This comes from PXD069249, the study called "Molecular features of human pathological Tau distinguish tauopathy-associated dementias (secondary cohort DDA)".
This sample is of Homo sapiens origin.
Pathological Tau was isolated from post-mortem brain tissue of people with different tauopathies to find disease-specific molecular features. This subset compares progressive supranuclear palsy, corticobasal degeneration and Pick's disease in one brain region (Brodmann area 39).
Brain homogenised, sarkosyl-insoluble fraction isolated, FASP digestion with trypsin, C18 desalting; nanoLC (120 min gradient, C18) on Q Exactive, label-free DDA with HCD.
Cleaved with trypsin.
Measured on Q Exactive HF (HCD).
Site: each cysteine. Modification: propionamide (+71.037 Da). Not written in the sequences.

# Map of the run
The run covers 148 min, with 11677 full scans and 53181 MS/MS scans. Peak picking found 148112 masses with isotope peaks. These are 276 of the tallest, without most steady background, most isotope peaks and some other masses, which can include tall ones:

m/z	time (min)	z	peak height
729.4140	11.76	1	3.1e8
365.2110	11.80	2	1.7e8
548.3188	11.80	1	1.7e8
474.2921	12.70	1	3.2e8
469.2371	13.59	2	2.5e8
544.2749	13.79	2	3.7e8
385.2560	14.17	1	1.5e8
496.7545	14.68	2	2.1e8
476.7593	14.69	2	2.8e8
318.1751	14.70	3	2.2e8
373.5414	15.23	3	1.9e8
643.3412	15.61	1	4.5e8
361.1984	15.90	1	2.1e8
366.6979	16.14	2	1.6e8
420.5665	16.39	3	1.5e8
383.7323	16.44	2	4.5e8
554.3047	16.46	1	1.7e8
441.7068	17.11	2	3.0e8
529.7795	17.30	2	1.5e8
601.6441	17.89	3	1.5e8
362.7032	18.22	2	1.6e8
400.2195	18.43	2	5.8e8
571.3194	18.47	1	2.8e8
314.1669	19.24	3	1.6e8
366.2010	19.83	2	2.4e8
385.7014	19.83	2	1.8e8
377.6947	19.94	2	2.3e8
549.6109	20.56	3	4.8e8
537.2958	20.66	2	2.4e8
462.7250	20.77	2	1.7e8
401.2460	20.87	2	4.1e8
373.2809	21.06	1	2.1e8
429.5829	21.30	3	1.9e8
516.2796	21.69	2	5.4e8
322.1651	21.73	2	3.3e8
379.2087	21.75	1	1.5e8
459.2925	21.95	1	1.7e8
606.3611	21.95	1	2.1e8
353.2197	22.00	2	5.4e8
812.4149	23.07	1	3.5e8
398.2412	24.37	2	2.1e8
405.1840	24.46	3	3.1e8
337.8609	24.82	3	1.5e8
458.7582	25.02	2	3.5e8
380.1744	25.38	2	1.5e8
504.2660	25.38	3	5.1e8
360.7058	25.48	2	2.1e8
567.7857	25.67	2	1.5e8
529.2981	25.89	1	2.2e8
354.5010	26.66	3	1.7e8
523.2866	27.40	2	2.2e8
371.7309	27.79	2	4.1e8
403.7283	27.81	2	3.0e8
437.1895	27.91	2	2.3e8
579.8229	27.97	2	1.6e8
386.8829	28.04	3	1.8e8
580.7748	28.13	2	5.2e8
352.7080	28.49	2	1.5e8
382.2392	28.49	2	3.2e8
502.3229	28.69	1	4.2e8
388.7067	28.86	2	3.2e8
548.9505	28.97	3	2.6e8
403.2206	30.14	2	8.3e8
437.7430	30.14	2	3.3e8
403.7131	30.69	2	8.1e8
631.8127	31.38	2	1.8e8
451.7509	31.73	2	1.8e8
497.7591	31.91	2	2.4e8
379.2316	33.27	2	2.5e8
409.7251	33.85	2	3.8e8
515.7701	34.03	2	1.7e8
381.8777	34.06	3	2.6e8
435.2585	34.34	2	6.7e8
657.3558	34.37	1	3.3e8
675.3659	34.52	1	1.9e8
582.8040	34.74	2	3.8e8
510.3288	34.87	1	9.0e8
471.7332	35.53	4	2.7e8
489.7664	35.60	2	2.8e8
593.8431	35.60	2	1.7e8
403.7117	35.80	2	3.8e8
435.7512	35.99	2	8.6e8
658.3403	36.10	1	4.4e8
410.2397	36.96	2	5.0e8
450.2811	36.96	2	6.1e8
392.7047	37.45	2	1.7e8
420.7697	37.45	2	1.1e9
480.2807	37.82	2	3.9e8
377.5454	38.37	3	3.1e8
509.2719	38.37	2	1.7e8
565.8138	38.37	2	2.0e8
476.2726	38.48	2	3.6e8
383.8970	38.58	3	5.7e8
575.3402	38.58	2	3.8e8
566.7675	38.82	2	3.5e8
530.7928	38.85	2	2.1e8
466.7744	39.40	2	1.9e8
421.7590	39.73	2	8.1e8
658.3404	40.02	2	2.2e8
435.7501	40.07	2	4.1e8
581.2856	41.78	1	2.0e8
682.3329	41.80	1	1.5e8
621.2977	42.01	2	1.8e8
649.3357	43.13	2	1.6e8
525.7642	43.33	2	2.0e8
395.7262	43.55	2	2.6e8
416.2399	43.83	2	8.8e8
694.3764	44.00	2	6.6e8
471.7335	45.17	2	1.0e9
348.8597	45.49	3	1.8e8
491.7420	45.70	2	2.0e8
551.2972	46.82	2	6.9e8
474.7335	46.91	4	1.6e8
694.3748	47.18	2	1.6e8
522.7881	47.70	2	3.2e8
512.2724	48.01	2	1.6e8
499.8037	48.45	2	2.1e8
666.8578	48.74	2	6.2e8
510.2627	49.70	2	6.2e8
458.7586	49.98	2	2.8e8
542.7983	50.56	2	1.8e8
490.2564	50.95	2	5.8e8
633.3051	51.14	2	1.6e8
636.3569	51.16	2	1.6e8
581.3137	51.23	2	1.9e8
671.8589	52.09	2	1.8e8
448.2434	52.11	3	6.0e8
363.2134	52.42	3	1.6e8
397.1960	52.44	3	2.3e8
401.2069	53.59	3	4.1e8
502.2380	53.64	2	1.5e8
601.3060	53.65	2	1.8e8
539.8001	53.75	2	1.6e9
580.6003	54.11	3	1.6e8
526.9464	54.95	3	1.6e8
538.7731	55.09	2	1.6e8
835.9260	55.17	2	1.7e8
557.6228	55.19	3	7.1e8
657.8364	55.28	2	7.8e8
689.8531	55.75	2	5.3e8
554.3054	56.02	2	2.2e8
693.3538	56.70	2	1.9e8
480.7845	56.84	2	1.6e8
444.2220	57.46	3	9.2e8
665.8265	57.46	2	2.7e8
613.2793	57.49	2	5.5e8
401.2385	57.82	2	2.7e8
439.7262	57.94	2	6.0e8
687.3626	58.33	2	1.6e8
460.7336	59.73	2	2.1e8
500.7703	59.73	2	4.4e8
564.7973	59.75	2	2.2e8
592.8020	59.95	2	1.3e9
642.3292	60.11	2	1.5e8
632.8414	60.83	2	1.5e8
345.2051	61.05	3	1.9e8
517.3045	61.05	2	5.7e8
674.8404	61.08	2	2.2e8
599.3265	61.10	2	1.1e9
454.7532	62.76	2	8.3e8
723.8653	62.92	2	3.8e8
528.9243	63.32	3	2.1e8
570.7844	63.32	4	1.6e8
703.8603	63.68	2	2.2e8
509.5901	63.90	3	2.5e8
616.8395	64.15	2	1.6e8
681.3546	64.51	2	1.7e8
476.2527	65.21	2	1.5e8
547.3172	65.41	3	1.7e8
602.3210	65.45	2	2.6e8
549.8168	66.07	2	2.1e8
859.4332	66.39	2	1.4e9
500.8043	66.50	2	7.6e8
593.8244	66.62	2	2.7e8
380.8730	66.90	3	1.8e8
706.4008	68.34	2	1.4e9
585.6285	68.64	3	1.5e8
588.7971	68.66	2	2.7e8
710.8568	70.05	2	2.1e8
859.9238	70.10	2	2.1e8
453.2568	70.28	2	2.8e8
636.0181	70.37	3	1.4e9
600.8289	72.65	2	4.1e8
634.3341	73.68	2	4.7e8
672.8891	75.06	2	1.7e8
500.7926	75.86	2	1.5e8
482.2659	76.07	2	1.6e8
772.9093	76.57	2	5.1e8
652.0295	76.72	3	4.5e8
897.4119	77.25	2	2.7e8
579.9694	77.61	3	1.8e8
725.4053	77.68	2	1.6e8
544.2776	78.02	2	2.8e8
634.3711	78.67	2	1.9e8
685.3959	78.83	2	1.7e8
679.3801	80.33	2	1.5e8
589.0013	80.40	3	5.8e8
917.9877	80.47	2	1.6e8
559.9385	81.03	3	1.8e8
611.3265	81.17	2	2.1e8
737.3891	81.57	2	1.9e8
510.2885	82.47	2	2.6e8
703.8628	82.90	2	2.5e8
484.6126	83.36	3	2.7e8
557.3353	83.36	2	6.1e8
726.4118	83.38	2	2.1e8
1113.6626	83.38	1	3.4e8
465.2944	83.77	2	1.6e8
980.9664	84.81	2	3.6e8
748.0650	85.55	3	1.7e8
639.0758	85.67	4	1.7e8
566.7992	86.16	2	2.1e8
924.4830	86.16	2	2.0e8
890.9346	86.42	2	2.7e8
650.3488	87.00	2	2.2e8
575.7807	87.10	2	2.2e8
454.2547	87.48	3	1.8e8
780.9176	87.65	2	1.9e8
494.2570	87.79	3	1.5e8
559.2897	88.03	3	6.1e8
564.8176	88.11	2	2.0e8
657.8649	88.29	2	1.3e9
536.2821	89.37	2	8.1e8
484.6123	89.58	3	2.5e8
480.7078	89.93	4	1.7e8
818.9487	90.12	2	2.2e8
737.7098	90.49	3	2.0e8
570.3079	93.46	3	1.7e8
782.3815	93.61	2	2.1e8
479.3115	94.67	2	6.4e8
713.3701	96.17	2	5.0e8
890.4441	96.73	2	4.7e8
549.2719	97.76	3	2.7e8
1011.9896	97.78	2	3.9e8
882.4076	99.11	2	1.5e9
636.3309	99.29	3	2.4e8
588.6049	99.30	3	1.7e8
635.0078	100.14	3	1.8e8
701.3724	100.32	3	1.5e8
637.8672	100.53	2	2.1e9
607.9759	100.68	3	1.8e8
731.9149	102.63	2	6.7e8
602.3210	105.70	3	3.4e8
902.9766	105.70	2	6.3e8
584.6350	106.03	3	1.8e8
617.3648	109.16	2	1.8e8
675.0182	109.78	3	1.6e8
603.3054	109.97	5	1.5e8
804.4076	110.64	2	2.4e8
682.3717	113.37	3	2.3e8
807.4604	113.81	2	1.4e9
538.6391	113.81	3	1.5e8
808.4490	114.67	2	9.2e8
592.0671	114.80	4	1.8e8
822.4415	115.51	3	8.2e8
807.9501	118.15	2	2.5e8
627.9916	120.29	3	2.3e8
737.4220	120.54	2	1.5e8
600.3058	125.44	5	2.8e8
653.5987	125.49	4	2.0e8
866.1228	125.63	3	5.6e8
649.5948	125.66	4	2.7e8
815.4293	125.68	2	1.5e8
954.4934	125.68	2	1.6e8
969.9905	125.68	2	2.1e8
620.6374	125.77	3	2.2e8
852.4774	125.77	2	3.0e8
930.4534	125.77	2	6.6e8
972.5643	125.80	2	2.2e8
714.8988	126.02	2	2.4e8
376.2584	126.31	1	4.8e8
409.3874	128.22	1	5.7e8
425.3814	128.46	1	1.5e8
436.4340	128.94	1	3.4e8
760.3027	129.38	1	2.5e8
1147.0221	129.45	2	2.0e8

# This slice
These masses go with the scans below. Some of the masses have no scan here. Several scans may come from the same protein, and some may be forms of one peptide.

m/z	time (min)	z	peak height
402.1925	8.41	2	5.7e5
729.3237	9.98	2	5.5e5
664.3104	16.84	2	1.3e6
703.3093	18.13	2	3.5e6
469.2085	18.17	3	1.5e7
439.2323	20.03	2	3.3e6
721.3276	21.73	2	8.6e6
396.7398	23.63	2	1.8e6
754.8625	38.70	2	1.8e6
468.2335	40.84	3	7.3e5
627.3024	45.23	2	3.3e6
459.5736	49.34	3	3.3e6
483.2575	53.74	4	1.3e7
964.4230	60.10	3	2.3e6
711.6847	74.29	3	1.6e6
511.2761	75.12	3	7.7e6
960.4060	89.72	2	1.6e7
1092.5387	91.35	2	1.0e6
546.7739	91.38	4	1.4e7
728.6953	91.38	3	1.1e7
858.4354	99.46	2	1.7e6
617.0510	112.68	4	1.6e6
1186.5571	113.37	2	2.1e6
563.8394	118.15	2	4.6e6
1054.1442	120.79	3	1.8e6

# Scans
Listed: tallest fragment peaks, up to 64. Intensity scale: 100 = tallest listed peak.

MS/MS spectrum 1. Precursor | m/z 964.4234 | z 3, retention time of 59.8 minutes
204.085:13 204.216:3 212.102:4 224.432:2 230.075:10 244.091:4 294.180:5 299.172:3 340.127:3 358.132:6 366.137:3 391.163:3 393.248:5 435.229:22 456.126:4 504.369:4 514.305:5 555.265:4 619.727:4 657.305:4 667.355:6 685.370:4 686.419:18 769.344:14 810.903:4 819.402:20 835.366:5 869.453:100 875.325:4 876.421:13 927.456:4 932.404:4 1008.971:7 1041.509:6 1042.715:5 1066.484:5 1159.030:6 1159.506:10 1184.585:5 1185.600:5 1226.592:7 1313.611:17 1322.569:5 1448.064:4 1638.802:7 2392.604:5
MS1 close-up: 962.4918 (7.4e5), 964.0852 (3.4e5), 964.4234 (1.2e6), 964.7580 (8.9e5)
Peak annotations:
- y8, 869.453
- y8^2, 435.229
- y16^2, 819.402
- y13, 1313.611
- b2, 230.075
- y21^2, 1159.506
- y12, 1226.592
- y19^2, 1008.971
- b3, 358.132
- y10, 1041.509
- y24-H2O^2, 1322.569
- y20^2, 1066.484
- y4, 514.305
- int DQ, 244.091
- y16-NH3^2, 810.903
- b7, 875.325
- y18^2, 927.456
- int PN, 212.102
- y13^2, 657.305
- b4-NH3, 456.126
- b3-H2O, 340.127
Best match: NDQDTWDYTN(deam)PNLSGQGDPGSNPNKR
Confidence: 0.40
Other possibilities: NDQDTWDYTNPNLSGQGDPGSNPNKR picked at isotope +1 (0.30); other (0.30)
Source protein: Heterogeneous nuclear ribonucleoprotein L (HNRNPL, P14866), if the peptide is right

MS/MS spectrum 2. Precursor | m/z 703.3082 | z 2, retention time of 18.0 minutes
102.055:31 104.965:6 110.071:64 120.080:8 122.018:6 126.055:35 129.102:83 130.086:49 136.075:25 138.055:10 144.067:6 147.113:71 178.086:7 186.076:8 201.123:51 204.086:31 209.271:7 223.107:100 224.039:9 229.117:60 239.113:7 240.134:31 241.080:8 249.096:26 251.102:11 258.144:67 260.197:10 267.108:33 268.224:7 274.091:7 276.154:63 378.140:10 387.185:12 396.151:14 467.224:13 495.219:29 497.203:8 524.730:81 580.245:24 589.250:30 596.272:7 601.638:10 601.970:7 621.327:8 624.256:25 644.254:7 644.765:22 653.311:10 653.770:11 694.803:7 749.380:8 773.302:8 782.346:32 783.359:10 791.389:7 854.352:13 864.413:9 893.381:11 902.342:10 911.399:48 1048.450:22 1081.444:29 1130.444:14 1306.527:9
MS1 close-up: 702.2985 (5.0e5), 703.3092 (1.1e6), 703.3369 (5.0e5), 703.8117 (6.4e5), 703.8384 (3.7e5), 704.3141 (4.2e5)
Peak annotations:
- y1-H2O, 129.102
- y8^2, 524.730
- y1, 147.113
- y2-H2O, 258.144
- imm(H), 110.071
- y2, 276.154
- b2, 229.117
- a2, 201.123
- y1-NH3, 130.086
- y7, 911.399
- int EH, 267.108
- y6, 782.346
- imm(E), 102.055
- y9^2, 589.250
- b4, 495.219
- int EH-H2O, 249.096
- b5, 624.256
- y9-H2O^2, 580.245
- y8, 1048.450
- y10-H2O^2, 644.765
- int EEH, 396.151
- b9, 1130.444
- a4, 467.224
- b7, 854.352
- y3-H2O, 387.185
- y10^2, 653.770
- y7-H2O, 893.381
- int EEH-H2O, 378.140
- y5, 653.311
- y10, 1306.527
- imm(F), 120.080
- parent-NH3^2, 694.803
- int EH-CO, 239.113
Best match: VEEHEETFEEK
Confidence: 0.99
Other possibilities: none in contention
Source protein: Neurofilament medium polypeptide (NEFM, P07197)

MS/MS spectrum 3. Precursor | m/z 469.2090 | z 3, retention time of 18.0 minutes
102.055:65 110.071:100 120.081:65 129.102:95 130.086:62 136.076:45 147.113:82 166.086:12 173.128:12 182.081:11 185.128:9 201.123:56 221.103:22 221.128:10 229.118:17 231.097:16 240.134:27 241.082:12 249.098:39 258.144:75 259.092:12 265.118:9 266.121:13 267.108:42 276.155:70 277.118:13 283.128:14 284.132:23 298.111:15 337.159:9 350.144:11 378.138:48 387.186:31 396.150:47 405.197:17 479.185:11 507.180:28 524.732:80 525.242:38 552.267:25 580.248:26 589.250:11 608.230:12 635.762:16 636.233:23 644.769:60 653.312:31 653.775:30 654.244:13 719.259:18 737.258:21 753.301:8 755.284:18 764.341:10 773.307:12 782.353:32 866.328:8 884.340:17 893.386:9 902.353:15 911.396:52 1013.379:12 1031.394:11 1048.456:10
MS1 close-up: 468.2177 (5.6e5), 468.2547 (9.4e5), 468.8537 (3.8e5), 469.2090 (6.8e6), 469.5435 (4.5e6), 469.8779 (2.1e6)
The same neutral mass as scan 2, at another charge and at about the same time. The peaks in common include that scan's y2, y5, y6, y7, y8, y8^2, y9^2 and y10^2.
Peak annotations:
- imm(H), 110.071
- y1-H2O, 129.102
- y1, 147.113
- y8^2, 524.732
- y2-H2O, 258.144
- y2, 276.155
- imm(F), 120.081
- imm(E), 102.055
- y1-NH3, 130.086
- y10-H2O^2, 644.769
- a2, 201.123
- y7, 911.396
- int EEH-H2O, 378.138
- int EEH, 396.150
- int EH, 267.108
- int EH-H2O, 249.098
- y6, 782.353
- y5, 653.312
- y3-H2O, 387.186
- y10^2, 653.775
- y9-H2O^2, 580.248
- y4, 552.267
- y3, 405.197
- b2, 229.118
- int ET, 231.097
- int FE, 277.118
- int EE-H2O, 241.082
- int EE, 259.092
- y9^2, 589.250
- y6-H2O, 764.341
- y8, 1048.456
- y7-H2O, 893.386
- b6, 753.301
Best match: VEEHEETFEEK
Confidence: 0.99
Other possibilities: none in contention
Source protein: Neurofilament medium polypeptide (NEFM, P07197)

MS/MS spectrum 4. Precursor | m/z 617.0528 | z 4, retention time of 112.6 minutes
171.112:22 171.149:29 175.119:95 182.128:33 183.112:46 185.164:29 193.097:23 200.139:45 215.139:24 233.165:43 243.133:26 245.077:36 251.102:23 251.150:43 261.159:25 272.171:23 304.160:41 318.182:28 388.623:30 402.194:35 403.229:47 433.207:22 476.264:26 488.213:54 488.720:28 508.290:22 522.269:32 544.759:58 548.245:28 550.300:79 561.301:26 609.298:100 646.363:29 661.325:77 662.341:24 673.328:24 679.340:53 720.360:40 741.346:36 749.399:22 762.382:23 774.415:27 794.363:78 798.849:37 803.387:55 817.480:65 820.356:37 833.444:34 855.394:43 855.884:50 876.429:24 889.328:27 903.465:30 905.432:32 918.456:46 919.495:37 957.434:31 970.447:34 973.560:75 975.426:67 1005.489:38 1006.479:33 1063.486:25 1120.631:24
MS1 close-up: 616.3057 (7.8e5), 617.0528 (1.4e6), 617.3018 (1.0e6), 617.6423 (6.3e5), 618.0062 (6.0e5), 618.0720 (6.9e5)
Peak annotations:
- y5, 609.298
- y1, 175.119
- y9, 975.426
- y10^2, 544.759
- y7, 803.387
- y9^2, 488.213
- a2, 200.139
- y15^2, 855.394
- y14^2, 798.849
- y13^2, 741.346
- y7^2, 402.194
- y17^2, 970.447
- y4, 522.269
- y2, 272.171
- b5-H2O, 508.290
Best match: QVLGQMVIDEELLGDGHSYSPR, carrying a sodium ion in place of a proton (+21.982 Da) at an undetermined site
Confidence: 0.90
Other possibilities: none in contention
Source protein: Proteasome subunit beta type-4 (PSMB4, P28070)

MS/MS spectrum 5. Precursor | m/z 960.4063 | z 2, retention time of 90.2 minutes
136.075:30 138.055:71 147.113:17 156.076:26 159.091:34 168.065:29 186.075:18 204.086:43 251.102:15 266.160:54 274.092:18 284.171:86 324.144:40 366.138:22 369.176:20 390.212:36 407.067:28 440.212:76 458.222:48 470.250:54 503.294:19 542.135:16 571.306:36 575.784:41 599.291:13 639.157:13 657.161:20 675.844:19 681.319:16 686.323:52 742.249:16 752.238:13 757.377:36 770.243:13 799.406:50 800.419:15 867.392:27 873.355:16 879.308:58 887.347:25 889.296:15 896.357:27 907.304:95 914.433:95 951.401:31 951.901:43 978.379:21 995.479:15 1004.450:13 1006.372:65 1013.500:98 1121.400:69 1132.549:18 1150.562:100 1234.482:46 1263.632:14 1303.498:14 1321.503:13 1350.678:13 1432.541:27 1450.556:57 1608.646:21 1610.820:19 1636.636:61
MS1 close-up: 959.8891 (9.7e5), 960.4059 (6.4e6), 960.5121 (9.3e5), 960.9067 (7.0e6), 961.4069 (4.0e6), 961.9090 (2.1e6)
Peak annotations: none made
Best match: none found

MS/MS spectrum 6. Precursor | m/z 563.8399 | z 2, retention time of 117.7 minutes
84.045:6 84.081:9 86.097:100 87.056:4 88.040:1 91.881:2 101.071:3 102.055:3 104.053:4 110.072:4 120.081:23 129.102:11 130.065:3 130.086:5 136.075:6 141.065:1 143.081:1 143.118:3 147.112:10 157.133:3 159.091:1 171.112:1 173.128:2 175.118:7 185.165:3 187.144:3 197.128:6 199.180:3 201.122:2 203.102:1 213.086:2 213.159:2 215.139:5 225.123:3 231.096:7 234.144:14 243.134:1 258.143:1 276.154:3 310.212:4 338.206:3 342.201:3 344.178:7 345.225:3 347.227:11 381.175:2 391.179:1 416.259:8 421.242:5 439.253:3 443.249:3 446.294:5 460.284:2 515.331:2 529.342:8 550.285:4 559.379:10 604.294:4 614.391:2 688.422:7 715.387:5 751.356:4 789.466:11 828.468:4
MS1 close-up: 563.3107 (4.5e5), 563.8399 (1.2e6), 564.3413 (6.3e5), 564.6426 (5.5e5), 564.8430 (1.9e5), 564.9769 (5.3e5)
Peak annotations:
- imm(L/I), 86.097
- y2, 234.144
- y7, 789.466
- y3, 347.227
- y1-H2O, 129.102
- y1, 147.112
- y5, 559.379
- imm(K-NH3), 84.081
- y6, 688.422
- int TE, 231.096
- int ITE, 344.178
- a2, 197.128
- a1, 84.045
- y1-NH3, 130.086
- int IT, 215.139
- y4, 446.294
- b4-H2O, 421.242
- b5-H2O, 550.285
- a3, 310.212
- int IT-CO, 187.144
- int TELV, 443.249
- b4, 439.253
- imm(E), 102.055
- int LV-CO, 185.165
- b3, 338.206
- b2, 225.123
- int ELV, 342.201
- imm(Q), 101.071
- int LV, 213.159
- int TE-H2O, 213.086
- int IS-CO, 173.128
- int IS, 201.122
- int EL, 243.134
- int TE-CO, 203.102
Best match: (pyro)-QLITELVISK
Confidence: 0.99
Other possibilities: none in contention
Source protein: Synapsin-2 (SYN2, Q92777)

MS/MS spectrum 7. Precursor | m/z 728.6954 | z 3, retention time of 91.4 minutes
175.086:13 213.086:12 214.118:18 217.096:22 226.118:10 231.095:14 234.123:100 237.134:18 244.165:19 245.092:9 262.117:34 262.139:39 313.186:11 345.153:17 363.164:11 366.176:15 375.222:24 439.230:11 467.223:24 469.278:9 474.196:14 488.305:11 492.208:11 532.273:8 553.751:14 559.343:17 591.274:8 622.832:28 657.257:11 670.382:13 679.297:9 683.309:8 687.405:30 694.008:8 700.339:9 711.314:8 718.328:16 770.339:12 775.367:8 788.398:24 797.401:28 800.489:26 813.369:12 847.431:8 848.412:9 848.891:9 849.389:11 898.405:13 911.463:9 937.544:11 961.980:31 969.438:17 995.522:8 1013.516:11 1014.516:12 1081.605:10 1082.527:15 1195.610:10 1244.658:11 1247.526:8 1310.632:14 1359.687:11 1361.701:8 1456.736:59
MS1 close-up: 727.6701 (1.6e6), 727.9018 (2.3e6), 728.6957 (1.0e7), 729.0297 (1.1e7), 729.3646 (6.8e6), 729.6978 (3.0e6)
Peak annotations:
- a2, 234.123
- y13, 1456.736
- y2, 262.139
- b2, 262.117
- b17^2, 961.980
- y6, 687.405
- y14^2, 797.401
- y11^2, 622.832
- y7, 800.489
- y14-H2O^2, 788.398
- y3, 375.222
- int TEVH, 467.223
- int VH, 237.134
- b3-H2O, 345.153
- y5, 559.343
- int EVH, 366.176
- b4-H2O, 474.196
- int TE, 231.095
- y6-NH3, 670.382
- int PD, 213.086
- b14^2, 813.369
- y11, 1244.658
- y12, 1359.687
- b15^2+i, 849.389
- y4, 488.305
- int PDYGSH, 657.257
- y8, 937.544
- b4, 492.208
- b3, 363.164
- int IQA, 313.186
- y10, 1081.605
- b15^2, 848.891
- y16^2, 911.463
- b2-NH3, 245.092
- y8^2, 469.278
- b5, 591.274
- b11, 1247.526
- b6-NH3, 711.314
Best match: NFTEVHPDYGSHIQALLDK
Confidence: 0.99
Other possibilities: none in contention
Source protein: Catalase (CAT, P04040)

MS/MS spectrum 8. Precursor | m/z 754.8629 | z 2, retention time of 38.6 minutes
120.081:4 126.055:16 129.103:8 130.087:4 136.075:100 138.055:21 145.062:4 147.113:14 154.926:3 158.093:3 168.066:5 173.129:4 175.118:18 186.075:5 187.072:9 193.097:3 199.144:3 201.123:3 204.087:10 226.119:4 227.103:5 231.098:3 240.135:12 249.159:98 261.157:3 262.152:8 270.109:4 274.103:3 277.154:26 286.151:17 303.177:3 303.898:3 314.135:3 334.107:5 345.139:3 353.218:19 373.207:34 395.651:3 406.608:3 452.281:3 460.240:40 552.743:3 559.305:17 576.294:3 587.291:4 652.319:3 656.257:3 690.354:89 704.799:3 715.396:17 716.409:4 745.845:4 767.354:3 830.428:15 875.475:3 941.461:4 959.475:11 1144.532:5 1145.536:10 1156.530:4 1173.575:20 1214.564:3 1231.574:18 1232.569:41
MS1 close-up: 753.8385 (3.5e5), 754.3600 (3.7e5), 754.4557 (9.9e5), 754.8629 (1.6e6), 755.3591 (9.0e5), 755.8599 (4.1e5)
Peak annotations:
- imm(Y), 136.075
- a2, 249.159
- y12, 1232.569
- y4, 460.240
- y3, 373.207
- b2, 277.154
- y5, 559.305
- y7, 715.396
- y8, 830.428
- y1, 147.113
- y9, 959.475
- y11, 1145.536
- int GE, 187.072
- y1-H2O, 129.103
- int PE, 227.103
- int SG, 145.062
- parent-H2O^2, 745.845
- y1-NH3, 130.087
- int LS-CO, 173.129
- y9-H2O, 941.461
- y12-H2O, 1214.564
- int SGE, 274.103
- int LS, 201.123
- int SPE, 314.135
- int VV, 199.144
Best match: YLSGEEN(deam)GVVSPEK
Confidence: 0.99
Other possibilities: none in contention
Source protein: 1-phosphatidylinositol 4,5-bisphosphate phosphodiesterase beta-1 (PLCB1, Q9NQ66)

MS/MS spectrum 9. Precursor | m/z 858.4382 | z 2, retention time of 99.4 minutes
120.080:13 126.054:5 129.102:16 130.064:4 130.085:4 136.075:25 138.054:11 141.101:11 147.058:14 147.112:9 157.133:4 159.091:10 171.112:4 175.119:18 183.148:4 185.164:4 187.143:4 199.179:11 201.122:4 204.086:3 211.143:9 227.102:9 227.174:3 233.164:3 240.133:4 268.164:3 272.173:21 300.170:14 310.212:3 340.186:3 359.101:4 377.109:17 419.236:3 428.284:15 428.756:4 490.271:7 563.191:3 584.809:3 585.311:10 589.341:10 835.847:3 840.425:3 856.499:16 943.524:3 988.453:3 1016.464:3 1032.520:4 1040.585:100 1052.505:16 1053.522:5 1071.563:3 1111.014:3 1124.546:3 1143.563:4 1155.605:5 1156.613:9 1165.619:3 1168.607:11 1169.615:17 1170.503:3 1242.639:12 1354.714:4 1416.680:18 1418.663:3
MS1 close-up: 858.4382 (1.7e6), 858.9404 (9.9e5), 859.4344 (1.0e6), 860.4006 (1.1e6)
Peak annotations:
- y10, 1040.585
- y2, 272.173
- y13, 1416.680
- y1, 175.119
- int CSD, 377.109
- y8, 856.499
- b2, 300.170
- imm(F), 120.080
- y12, 1242.639
- imm(W), 159.091
- y5, 589.341
- y4, 490.271
- y11, 1155.605
- int CSD-H2O, 359.101
- y8^2, 428.756
- int GI, 171.112
- int WCSD, 563.191
- y3, 419.236
- int PGI, 268.164
- y9, 943.524
Best match: IWCSDPSPGIVAFPR
Confidence: 0.90
Other possibilities: none in contention
Source protein: BDNF/NT-3 growth factors receptor (NTRK2, Q16620)

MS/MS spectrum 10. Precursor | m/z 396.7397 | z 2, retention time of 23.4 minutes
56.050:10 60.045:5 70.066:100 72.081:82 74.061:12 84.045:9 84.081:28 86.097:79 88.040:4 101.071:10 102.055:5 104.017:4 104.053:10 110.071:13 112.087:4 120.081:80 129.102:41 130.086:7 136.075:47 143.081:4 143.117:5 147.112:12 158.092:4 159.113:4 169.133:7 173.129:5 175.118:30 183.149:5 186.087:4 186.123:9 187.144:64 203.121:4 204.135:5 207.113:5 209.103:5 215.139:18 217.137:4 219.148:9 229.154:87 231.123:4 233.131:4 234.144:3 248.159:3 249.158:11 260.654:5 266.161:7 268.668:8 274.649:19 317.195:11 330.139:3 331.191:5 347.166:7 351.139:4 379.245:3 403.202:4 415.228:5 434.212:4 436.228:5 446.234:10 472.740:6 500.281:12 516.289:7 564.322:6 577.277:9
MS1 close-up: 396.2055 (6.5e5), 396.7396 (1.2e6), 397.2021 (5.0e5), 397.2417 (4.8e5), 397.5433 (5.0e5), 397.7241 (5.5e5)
Peak annotations:
- imm(P), 70.066
- y2, 229.154
- imm(L/I), 86.097
- imm(K-NH3), 84.081
- imm(H), 110.071
- b2, 266.161
- b5, 564.322
- b6^2, 331.191
- int HANI, 436.228
- b4-NH3, 434.212
Best match: KHANIPL
Confidence: 0.70
Other possibilities: other (0.30)
Source protein: Propionyl-CoA carboxylase beta chain, mitochondrial (PCCB, P05166), if the peptide is right

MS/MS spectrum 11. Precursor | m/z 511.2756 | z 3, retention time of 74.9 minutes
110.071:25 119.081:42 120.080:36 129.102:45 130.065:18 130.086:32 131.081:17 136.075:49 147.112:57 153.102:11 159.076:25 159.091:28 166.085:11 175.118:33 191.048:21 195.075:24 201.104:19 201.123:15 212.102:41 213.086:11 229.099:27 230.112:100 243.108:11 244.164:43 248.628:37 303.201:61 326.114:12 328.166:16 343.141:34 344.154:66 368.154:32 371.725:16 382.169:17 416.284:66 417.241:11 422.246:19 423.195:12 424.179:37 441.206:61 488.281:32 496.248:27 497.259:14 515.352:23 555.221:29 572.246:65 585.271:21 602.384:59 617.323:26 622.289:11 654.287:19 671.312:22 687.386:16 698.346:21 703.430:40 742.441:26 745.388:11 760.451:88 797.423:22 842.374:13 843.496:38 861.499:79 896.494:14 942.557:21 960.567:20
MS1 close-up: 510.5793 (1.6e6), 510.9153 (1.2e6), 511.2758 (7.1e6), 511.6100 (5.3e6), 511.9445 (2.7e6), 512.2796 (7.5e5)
Peak annotations:
- b2, 230.112
- y8, 760.451
- y9, 861.499
- b3, 344.154
- y4, 416.284
- b5, 572.246
- y3, 303.201
- b4, 441.206
- y6, 602.384
- y1, 147.112
- y1-H2O, 129.102
- b2-H2O, 212.102
- y7, 703.430
- y9-H2O, 843.496
- b4-NH3, 424.179
- int NPM, 343.141
- y1-NH3, 130.086
- b5-NH3, 555.221
- int PM, 229.099
- y8-H2O, 742.441
- int TG, 159.076
- y5, 515.352
- b6, 671.312
- y10-H2O, 942.557
- y10, 960.567
- b6-NH3, 654.287
- int PM-CO, 201.104
- y9-H2O^2, 422.246
- int TG-CO, 131.081
- y8-H2O^2, 371.725
- int PMV, 328.166
- int VT, 201.123
- b4-H2O, 423.195
- int QN, 243.108
- b2-NH3, 213.086
Best match: TQNPMVTGTSVLGVK
Confidence: 0.99
Other possibilities: none in contention
Source protein: Proteasome subunit beta type-4 (PSMB4, P28070)

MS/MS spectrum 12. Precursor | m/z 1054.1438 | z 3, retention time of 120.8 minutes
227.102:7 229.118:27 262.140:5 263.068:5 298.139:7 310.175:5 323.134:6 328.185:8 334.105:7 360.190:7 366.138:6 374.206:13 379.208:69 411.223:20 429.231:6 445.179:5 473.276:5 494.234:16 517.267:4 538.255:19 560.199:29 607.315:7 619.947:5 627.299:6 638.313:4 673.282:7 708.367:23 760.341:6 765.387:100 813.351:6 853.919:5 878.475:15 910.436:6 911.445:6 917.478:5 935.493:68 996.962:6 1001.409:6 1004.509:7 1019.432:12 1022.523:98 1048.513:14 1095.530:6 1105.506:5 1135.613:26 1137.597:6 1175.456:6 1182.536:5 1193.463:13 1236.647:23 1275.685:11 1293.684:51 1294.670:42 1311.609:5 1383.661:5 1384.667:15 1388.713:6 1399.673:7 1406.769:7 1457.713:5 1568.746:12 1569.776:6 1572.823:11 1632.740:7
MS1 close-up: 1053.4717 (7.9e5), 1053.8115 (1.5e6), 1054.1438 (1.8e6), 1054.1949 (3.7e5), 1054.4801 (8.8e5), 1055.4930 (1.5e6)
Peak annotations:
- y7, 765.387
- y10, 1022.523
- y3, 379.208
- y9, 935.493
- y13, 1293.684
- int PEAM(ox)D, 560.199
- b2, 229.118
- y11, 1135.613
- y12, 1236.647
- y6, 708.367
- b4-H2O, 411.223
- y4, 494.234
- y8, 878.475
- b11, 1193.463
- b10, 1019.432
- y13-H2O, 1275.685
- b3, 328.185
- int AM(ox)D, 334.105
- y5, 607.315
- y10-H2O, 1004.509
- y14, 1406.769
- int PEA, 298.139
- int PE, 227.102
- int PEAM(ox)DL, 673.282
- b10-H2O, 1001.409
- b4, 429.231
- b6-H2O, 627.299
- b11-H2O, 1175.456
- b7, 760.341
- b3-H2O, 310.175
- y9-H2O, 917.478
- int M(ox)D, 263.068
Best match: EVVTSEDGSDCPEAM(ox)DLGTLSGIGTLDGFR picked at isotope +2
Confidence: 0.90
Other possibilities: EVVTSEDGSDCP(ox)EAMDLGTLSGIGTLDGFR picked at isotope +2 (0.05)
Source protein: Fibrinogen alpha chain (FGA, P02671)

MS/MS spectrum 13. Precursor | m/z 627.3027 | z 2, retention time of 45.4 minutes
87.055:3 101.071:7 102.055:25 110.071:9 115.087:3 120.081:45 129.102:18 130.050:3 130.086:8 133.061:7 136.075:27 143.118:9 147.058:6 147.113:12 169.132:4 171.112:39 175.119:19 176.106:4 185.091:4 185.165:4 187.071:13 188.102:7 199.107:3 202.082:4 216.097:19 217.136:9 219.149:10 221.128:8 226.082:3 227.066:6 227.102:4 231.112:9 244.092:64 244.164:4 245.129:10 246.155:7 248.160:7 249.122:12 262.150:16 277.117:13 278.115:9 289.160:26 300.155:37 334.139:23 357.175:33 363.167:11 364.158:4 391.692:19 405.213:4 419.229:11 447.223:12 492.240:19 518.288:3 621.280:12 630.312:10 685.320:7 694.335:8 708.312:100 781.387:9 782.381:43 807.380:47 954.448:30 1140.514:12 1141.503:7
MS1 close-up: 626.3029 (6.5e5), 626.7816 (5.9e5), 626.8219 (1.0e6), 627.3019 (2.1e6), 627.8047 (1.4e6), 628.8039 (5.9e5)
Peak annotations:
- y6, 708.312
- y7, 807.380
- imm(F), 120.081
- b2, 171.112
- b3, 300.155
- y8, 954.448
- imm(E), 102.055
- int GEF, 334.139
- y1, 175.119
- y4, 492.240
- y2, 262.150
- int EF, 277.117
- int GE, 187.071
- int EF-CO, 249.122
- b4, 447.223
- y5, 621.280
- y10, 1140.514
- a4, 419.229
- a2, 143.118
Best match: LGEFVSETESR
Confidence: 0.99
Other possibilities: none in contention
Source protein: Fibrinogen alpha chain (FGA, P02671)

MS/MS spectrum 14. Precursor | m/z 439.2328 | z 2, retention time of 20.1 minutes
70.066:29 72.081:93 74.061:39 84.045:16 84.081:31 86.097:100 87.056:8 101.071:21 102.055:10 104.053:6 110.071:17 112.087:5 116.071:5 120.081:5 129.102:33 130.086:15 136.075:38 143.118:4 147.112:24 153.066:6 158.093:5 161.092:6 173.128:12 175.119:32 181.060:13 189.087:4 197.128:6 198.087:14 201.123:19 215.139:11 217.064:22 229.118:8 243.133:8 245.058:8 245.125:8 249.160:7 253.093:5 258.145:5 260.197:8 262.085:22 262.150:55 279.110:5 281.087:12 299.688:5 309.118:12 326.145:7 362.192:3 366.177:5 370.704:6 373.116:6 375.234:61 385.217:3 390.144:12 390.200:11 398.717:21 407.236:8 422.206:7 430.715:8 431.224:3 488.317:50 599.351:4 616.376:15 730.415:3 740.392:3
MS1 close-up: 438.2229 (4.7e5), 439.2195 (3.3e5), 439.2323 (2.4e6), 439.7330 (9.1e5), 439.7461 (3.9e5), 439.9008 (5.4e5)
Peak annotations:
- imm(L/I), 86.097
- y3, 375.234
- y2, 262.150
- y4, 488.317
- y1, 175.119
- b2, 262.085
- imm(Q), 101.071
- imm(Q-NH3), 84.045
- y5, 616.376
- b2-CH4SO, 198.087
- b3, 390.144
- parent-NH3^2, 430.715
- b2-NH3, 245.058
- imm(N), 87.056
- y2-NH3, 245.125
- b3-CH4SO, 326.145
- imm(M), 104.053
- b3-NH3, 373.116
- y5-H2O^2, 299.688
- imm(R-NH3), 112.087
- y1-NH3, 158.093
- y5-NH3, 599.351
- y6, 730.415
Best match: M(ox)NQLLSR
Confidence: 0.99
Other possibilities: none in contention
Source protein: Synapsin-2 (SYN2, Q92777)

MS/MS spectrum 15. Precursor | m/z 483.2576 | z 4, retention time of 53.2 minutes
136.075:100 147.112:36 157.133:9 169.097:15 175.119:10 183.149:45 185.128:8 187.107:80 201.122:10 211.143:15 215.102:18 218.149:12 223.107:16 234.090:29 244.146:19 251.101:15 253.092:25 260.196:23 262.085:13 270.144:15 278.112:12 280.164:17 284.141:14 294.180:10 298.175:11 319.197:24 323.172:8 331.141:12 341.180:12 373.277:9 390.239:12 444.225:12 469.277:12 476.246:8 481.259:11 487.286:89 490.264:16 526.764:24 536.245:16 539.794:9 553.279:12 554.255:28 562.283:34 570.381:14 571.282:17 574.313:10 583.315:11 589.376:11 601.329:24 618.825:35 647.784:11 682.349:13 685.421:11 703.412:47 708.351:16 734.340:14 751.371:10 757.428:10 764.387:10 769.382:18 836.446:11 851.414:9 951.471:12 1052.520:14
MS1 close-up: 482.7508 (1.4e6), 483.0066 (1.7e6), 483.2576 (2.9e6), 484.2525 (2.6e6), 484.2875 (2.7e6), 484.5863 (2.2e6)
Peak annotations: none made
Best match: unidentified
Part of the spectrum fits: HDTSLKPISVSYNPATAK [z=4] - y1 147.112, y2 218.149, b2 253.092, y3 319.197, y5 487.286, b5 554.255, y6 601.329, b6 682.349

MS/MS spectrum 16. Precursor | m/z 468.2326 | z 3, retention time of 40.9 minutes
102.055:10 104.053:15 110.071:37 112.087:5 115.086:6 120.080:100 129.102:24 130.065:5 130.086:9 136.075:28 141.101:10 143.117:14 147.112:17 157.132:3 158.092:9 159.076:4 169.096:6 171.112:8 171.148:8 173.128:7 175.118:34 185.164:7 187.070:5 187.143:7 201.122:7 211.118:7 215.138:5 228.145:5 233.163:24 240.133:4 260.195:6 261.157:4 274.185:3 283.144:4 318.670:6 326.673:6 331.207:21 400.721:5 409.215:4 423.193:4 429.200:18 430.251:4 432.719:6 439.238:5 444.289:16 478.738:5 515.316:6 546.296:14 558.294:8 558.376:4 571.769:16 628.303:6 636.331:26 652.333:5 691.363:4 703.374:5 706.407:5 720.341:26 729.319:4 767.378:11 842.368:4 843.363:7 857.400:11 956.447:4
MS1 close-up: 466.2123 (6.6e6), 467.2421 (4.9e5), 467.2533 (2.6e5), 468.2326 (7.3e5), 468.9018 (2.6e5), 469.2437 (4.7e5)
Peak annotations:
- imm(F), 120.080
- imm(H), 110.071
- y1, 175.118
- y6, 720.341
- a2, 233.163
- b7^2, 429.200
- y10^2, 571.769
- int LG-CO, 143.117
- b7, 857.400
- imm(E), 102.055
- y1-NH3, 158.092
- int LG, 171.112
- int GE, 187.070
- imm(R-NH3), 112.087
- y8^2, 478.738
- int GEVH, 423.193
- b2, 261.157
- int GT, 159.076
- y2, 274.185
Best match: FLGEVHCGTNVR
Confidence: 0.99
Other possibilities: none in contention
Source protein: Protein-arginine deiminase type-2 (PADI2, Q9Y2J8)

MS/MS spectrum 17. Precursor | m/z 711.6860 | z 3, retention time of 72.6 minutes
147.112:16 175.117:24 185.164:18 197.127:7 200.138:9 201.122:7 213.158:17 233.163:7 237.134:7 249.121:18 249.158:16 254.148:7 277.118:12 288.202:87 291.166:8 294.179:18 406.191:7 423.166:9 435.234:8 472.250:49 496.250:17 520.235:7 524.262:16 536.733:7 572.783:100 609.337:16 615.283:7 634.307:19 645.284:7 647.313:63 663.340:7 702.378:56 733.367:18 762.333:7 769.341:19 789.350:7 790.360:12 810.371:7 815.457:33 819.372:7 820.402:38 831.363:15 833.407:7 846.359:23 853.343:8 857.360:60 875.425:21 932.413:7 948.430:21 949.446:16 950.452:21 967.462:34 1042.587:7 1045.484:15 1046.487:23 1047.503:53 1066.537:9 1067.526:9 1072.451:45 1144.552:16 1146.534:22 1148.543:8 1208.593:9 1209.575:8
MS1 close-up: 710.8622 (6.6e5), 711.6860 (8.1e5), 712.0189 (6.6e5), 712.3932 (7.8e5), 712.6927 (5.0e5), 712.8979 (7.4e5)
Peak annotations: none made
Best match: not identified

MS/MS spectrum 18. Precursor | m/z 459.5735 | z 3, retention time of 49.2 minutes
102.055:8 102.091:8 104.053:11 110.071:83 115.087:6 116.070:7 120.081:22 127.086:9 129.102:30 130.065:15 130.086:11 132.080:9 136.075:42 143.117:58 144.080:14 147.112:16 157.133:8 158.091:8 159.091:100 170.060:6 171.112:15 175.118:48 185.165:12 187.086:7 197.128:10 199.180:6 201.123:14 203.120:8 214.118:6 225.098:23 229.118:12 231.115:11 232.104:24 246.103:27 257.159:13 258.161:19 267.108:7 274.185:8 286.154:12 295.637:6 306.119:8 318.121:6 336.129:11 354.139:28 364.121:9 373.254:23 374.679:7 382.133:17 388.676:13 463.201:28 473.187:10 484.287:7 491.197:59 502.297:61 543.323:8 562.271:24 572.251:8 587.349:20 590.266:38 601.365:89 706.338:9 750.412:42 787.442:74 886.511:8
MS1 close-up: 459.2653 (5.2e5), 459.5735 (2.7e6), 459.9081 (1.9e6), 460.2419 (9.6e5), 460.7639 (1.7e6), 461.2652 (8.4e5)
Peak annotations:
- imm(W), 159.091
- y5, 601.365
- imm(H), 110.071
- y6, 787.442
- y4, 502.297
- b4, 491.197
- y1, 175.118
- b5, 590.266
- b3, 354.139
- a4, 463.201
- b4^2, 246.103
- a5, 562.271
- b2, 225.098
- y3, 373.254
- int VW-CO, 258.161
- int VE-CO, 201.123
- y2-NH3, 257.159
- b6^2, 388.676
- int VW, 286.154
- int VE, 229.118
- b3-H2O, 336.129
- b4-H2O, 473.187
- y1-NH3, 158.091
- b5-H2O, 572.251
- imm(E), 102.055
- y7, 886.511
- y2, 274.185
- y4-H2O, 484.287
- int EH, 267.108
- b5^2, 295.637
Best match: HSEHVWVEVVR
Confidence: 0.99
Other possibilities: none in contention
Source protein: Protein-arginine deiminase type-2 (PADI2, Q9Y2J8)

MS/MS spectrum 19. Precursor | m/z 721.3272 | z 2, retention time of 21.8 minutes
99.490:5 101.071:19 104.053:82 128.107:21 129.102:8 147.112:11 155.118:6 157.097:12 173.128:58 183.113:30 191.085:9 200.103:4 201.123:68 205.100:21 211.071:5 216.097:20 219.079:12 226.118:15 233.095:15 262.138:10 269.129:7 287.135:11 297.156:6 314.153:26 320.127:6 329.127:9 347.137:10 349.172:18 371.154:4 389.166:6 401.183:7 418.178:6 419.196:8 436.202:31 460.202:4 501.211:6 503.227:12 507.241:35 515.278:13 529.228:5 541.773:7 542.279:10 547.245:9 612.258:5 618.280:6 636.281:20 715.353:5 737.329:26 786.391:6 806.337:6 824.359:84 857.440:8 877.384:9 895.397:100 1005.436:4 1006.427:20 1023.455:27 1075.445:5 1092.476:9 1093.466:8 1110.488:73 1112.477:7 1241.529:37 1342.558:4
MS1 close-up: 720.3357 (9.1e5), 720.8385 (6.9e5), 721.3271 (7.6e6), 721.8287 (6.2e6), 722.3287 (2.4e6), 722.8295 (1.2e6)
Peak annotations:
- y9, 895.397
- y8, 824.359
- imm(M), 104.053
- y11, 1110.488
- b2, 201.123
- a2, 173.128
- y12, 1241.529
- y5, 507.241
- y4, 436.202
- b2-H2O, 183.113
- y10, 1023.455
- y7, 737.329
- b3-H2O, 314.153
- int TM-CO, 205.100
- y6, 636.281
- y10-NH3, 1006.427
- int SQ, 216.097
- imm(Q), 101.071
- y3, 349.172
- int TM, 233.095
- y10-H2O^2, 503.227
- int MS, 219.079
- y1, 147.112
- int SQA, 287.135
- y2, 262.138
- int MSQ, 347.137
- y9-H2O, 877.384
- int MSQ-H2O, 329.127
- y11-H2O, 1092.476
- int MS-CO, 191.085
- b4, 419.196
- y1-H2O, 129.102
- b4-H2O, 401.183
- int ASTE, 389.166
- int TMS, 320.127
- y12-H2O^2, 612.258
- y10-H2O, 1005.436
- int QA, 200.103
Best match: VTMSQASTEASSDK
Confidence: 0.99
Other possibilities: none in contention
Source protein: Protein-arginine deiminase type-2 (PADI2, Q9Y2J8)

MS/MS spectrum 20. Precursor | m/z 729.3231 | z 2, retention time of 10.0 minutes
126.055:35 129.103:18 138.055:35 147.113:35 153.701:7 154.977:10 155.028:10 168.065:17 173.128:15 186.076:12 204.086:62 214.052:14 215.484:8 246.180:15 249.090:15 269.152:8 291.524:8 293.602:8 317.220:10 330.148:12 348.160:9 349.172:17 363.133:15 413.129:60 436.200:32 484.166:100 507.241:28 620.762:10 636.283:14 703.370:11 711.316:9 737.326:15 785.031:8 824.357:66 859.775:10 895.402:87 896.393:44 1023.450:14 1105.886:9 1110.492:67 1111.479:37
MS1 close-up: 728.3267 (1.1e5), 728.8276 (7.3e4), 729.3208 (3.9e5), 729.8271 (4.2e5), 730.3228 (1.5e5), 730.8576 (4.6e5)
Against scan 19, this peptide measures about 15.99 Da heavier. The peaks in common include scan 19's y4, y5, y6, y7, y8, y9, y10 and y11.
Peak annotations:
- y9, 895.402
- y11, 1110.492
- y8, 824.357
- y1, 147.113
- y4, 436.200
- y5, 507.241
- y1-H2O, 129.103
- y3, 349.172
- int TM(ox), 249.090
- y7, 737.326
- a2, 173.128
- int M(ox)SQ, 363.133
- y10, 1023.450
- y6, 636.283
- b3-H2O, 330.148
- y12-NH3^2, 620.762
- b3, 348.160
Best match: VTM(ox)SQASTEASSDK
Confidence: 0.99
Other possibilities: none in contention
Source protein: Protein-arginine deiminase type-2 (PADI2, Q9Y2J8)

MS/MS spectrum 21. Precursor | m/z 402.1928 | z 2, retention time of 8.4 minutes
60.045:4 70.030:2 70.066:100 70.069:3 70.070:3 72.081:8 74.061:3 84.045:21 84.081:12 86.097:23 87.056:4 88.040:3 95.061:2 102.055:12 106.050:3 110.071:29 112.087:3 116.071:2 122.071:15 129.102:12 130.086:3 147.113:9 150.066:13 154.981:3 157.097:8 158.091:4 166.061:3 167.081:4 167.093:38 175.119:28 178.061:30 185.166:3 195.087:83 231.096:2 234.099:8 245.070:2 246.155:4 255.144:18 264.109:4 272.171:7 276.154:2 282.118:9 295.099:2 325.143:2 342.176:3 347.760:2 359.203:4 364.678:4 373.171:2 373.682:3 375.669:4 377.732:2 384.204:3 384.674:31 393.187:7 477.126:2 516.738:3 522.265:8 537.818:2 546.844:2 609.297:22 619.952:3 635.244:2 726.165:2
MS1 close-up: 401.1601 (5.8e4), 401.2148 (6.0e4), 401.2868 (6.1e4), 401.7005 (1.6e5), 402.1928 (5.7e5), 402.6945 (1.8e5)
Against scan 4, the neutral mass is about 1661.81 Da lighter. The peaks in common include scan 4's y1, y2, y4 and y5.
Peak annotations:
- imm(P), 70.066
- b2, 195.087
- a2, 167.093
- imm(H), 110.071
- y1, 175.119
- y5, 609.297
- y2-NH3, 255.144
- b3, 282.118
- y4, 522.265
- parent-H2O^2, 393.187
- y2, 272.171
- imm(S), 60.045
- y3, 359.203
- b3-H2O, 264.109
- y6-H2O^2, 364.678
- y1-NH3, 158.091
- y6^2, 373.682
- y3-NH3, 342.176
- imm(R-NH3), 112.087
Best match: GHSYSPR
Confidence: 0.99
Other possibilities: none in contention
Source protein: Proteasome subunit beta type-4 (PSMB4, P28070)

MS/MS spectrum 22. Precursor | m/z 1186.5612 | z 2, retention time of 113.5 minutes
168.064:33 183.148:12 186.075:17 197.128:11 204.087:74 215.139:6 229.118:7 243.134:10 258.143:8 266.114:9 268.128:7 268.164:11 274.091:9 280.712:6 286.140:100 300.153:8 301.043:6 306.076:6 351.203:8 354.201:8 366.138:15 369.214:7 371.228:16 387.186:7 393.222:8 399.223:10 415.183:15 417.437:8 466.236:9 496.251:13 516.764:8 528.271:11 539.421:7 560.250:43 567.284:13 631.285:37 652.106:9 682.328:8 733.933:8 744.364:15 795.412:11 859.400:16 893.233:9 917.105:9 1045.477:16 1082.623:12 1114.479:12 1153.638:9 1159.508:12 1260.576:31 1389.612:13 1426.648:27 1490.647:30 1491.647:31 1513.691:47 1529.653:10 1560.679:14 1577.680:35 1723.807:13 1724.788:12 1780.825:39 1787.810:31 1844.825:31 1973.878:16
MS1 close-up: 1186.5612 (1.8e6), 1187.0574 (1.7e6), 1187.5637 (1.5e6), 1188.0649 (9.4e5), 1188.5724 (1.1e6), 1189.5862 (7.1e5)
Peak annotations:
- b3, 286.140
- b14, 1513.691
- y5, 560.250
- y6, 631.285
- y14, 1577.680
- y13+i, 1491.647
- y11, 1260.576
- y16, 1787.810
- y17, 1844.825
- y13, 1490.647
- y13-CH4SO, 1426.648
- y9, 1045.477
- y18, 1973.878
- y8, 859.400
- a4, 371.228
- y7, 744.364
- y14-NH3, 1560.679
- b16-H2O, 1723.807
- b6-H2O, 567.284
- y12, 1389.612
- y5-CH4SO, 496.251
- y10, 1159.508
- b16-NH3, 1724.788
- int GPL, 268.164
- b5, 528.271
- b8, 795.412
- int EI, 243.134
- b4, 399.223
- a3, 258.143
- b7, 682.328
- int IEG, 300.153
- b3-H2O, 268.128
- int VE, 229.118
- int EI-CO, 215.139
Best match: GVEIEGPLSTETNWDIAHM(ox)ISG
Confidence: 0.98
Other possibilities: none in contention
Source protein: Proteasome subunit beta type-4 (PSMB4, P28070)

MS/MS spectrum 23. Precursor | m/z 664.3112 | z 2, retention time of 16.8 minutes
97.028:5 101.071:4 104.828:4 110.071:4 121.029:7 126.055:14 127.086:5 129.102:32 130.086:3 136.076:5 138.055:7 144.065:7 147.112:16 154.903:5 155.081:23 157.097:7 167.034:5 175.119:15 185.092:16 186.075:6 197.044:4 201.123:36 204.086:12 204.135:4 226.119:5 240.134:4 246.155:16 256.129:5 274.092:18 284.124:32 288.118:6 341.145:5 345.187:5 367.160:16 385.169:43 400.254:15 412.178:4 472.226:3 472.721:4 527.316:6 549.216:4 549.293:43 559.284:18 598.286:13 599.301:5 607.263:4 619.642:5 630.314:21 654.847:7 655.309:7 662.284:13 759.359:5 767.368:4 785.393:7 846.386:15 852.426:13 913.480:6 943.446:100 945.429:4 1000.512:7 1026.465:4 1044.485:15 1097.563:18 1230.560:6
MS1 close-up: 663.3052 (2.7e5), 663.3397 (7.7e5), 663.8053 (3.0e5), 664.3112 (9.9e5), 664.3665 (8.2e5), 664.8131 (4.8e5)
Peak annotations:
- y9, 943.446
- b4, 385.169
- b3, 284.124
- b2, 155.081
- y6, 630.314
- y5, 559.284
- int PS, 185.092
- b4-H2O, 367.160
- y2, 246.155
- y1, 175.119
- y8, 846.386
- y10, 1044.485
- int PS-CO, 157.097
- parent-H2O^2, 655.309
- int GET, 288.118
- y12, 1230.560
- a2, 127.086
- a3, 256.129
- y7, 759.359
- y10-H2O, 1026.465
- y12-NH3^2, 607.263
- y9^2, 472.226
Best match: PGETPSEAPSEAR
Confidence: 0.99
Other possibilities: none in contention
Source protein: 1-phosphatidylinositol 4,5-bisphosphate phosphodiesterase beta-1 (PLCB1, Q9NQ66)

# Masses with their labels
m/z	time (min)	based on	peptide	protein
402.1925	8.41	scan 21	GHSYSPR	PSMB4
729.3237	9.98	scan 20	VTM(ox)SQASTEASSDK	PADI2
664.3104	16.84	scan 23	PGETPSEAPSEAR	PLCB1
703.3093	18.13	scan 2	VEEHEETFEEK	NEFM
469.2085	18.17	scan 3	VEEHEETFEEK	NEFM
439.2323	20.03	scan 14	M(ox)NQLLSR	SYN2
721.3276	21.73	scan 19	VTMSQASTEASSDK	PADI2
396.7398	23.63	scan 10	KHANIPL (uncertain)	PCCB, if the peptide is right
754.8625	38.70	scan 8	YLSGEEN(deam)GVVSPEK	PLCB1
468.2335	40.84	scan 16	FLGEVHCGTNVR	PADI2
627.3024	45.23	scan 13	LGEFVSETESR	FGA
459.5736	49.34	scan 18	HSEHVWVEVVR	PADI2
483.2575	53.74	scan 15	unknown	-
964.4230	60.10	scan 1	NDQDTWDYTN(deam)PNLSGQGDPGSNPNKR (only a guess)	HNRNPL, if the peptide is right
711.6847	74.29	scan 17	unknown	-
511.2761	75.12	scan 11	TQNPMVTGTSVLGVK	PSMB4
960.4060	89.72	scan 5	unknown	-
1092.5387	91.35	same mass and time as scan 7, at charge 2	NFTEVHPDYGSHIQALLDK	CAT
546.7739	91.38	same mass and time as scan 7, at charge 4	NFTEVHPDYGSHIQALLDK	CAT
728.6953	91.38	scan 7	NFTEVHPDYGSHIQALLDK	CAT
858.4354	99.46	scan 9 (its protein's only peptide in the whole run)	IWCSDPSPGIVAFPR	NTRK2 (rests on one peptide)
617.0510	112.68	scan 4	QVLGQMVIDEELLGDGHSYSPR with a sodium ion in place of a proton (+21.982 Da) (unlocalised)	PSMB4
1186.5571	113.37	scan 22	GVEIEGPLSTETNWDIAHM(ox)ISG	PSMB4
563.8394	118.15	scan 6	(pyro)-QLITELVISK	SYN2
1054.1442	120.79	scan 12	EVVTSEDGSDCPEAM(ox)DLGTLSGIGTLDGFR picked at isotope +2 (site uncertain)	FGA

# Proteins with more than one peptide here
- Scans 4, 11, 21 and 22: 4 peptides of Proteasome subunit beta type-4 (PSMB4, P28070). These scans cover residues 46-60, 110-131 and 241-262 of its 264 residues.
- Scans 6 and 14: 2 peptides of Synapsin-2 (SYN2, Q92777). These scans cover residues 404-420 of its 582 residues.
- Scans 8 and 23: 2 peptides of 1-phosphatidylinositol 4,5-bisphosphate phosphodiesterase beta-1 (PLCB1, Q9NQ66). These scans cover residues 298-311 and 844-856 of its 1216 residues.
- Scans 12 and 13: 2 peptides of Fibrinogen alpha chain (FGA, P02671). These scans cover residues 481-510 and 537-547 of its 866 residues.
- Scans 16, 18, 19 and 20: 3 peptides of Protein-arginine deiminase type-2 (PADI2, Q9Y2J8). These scans cover residues 44-54, 79-92 and 641-652 of its 665 residues.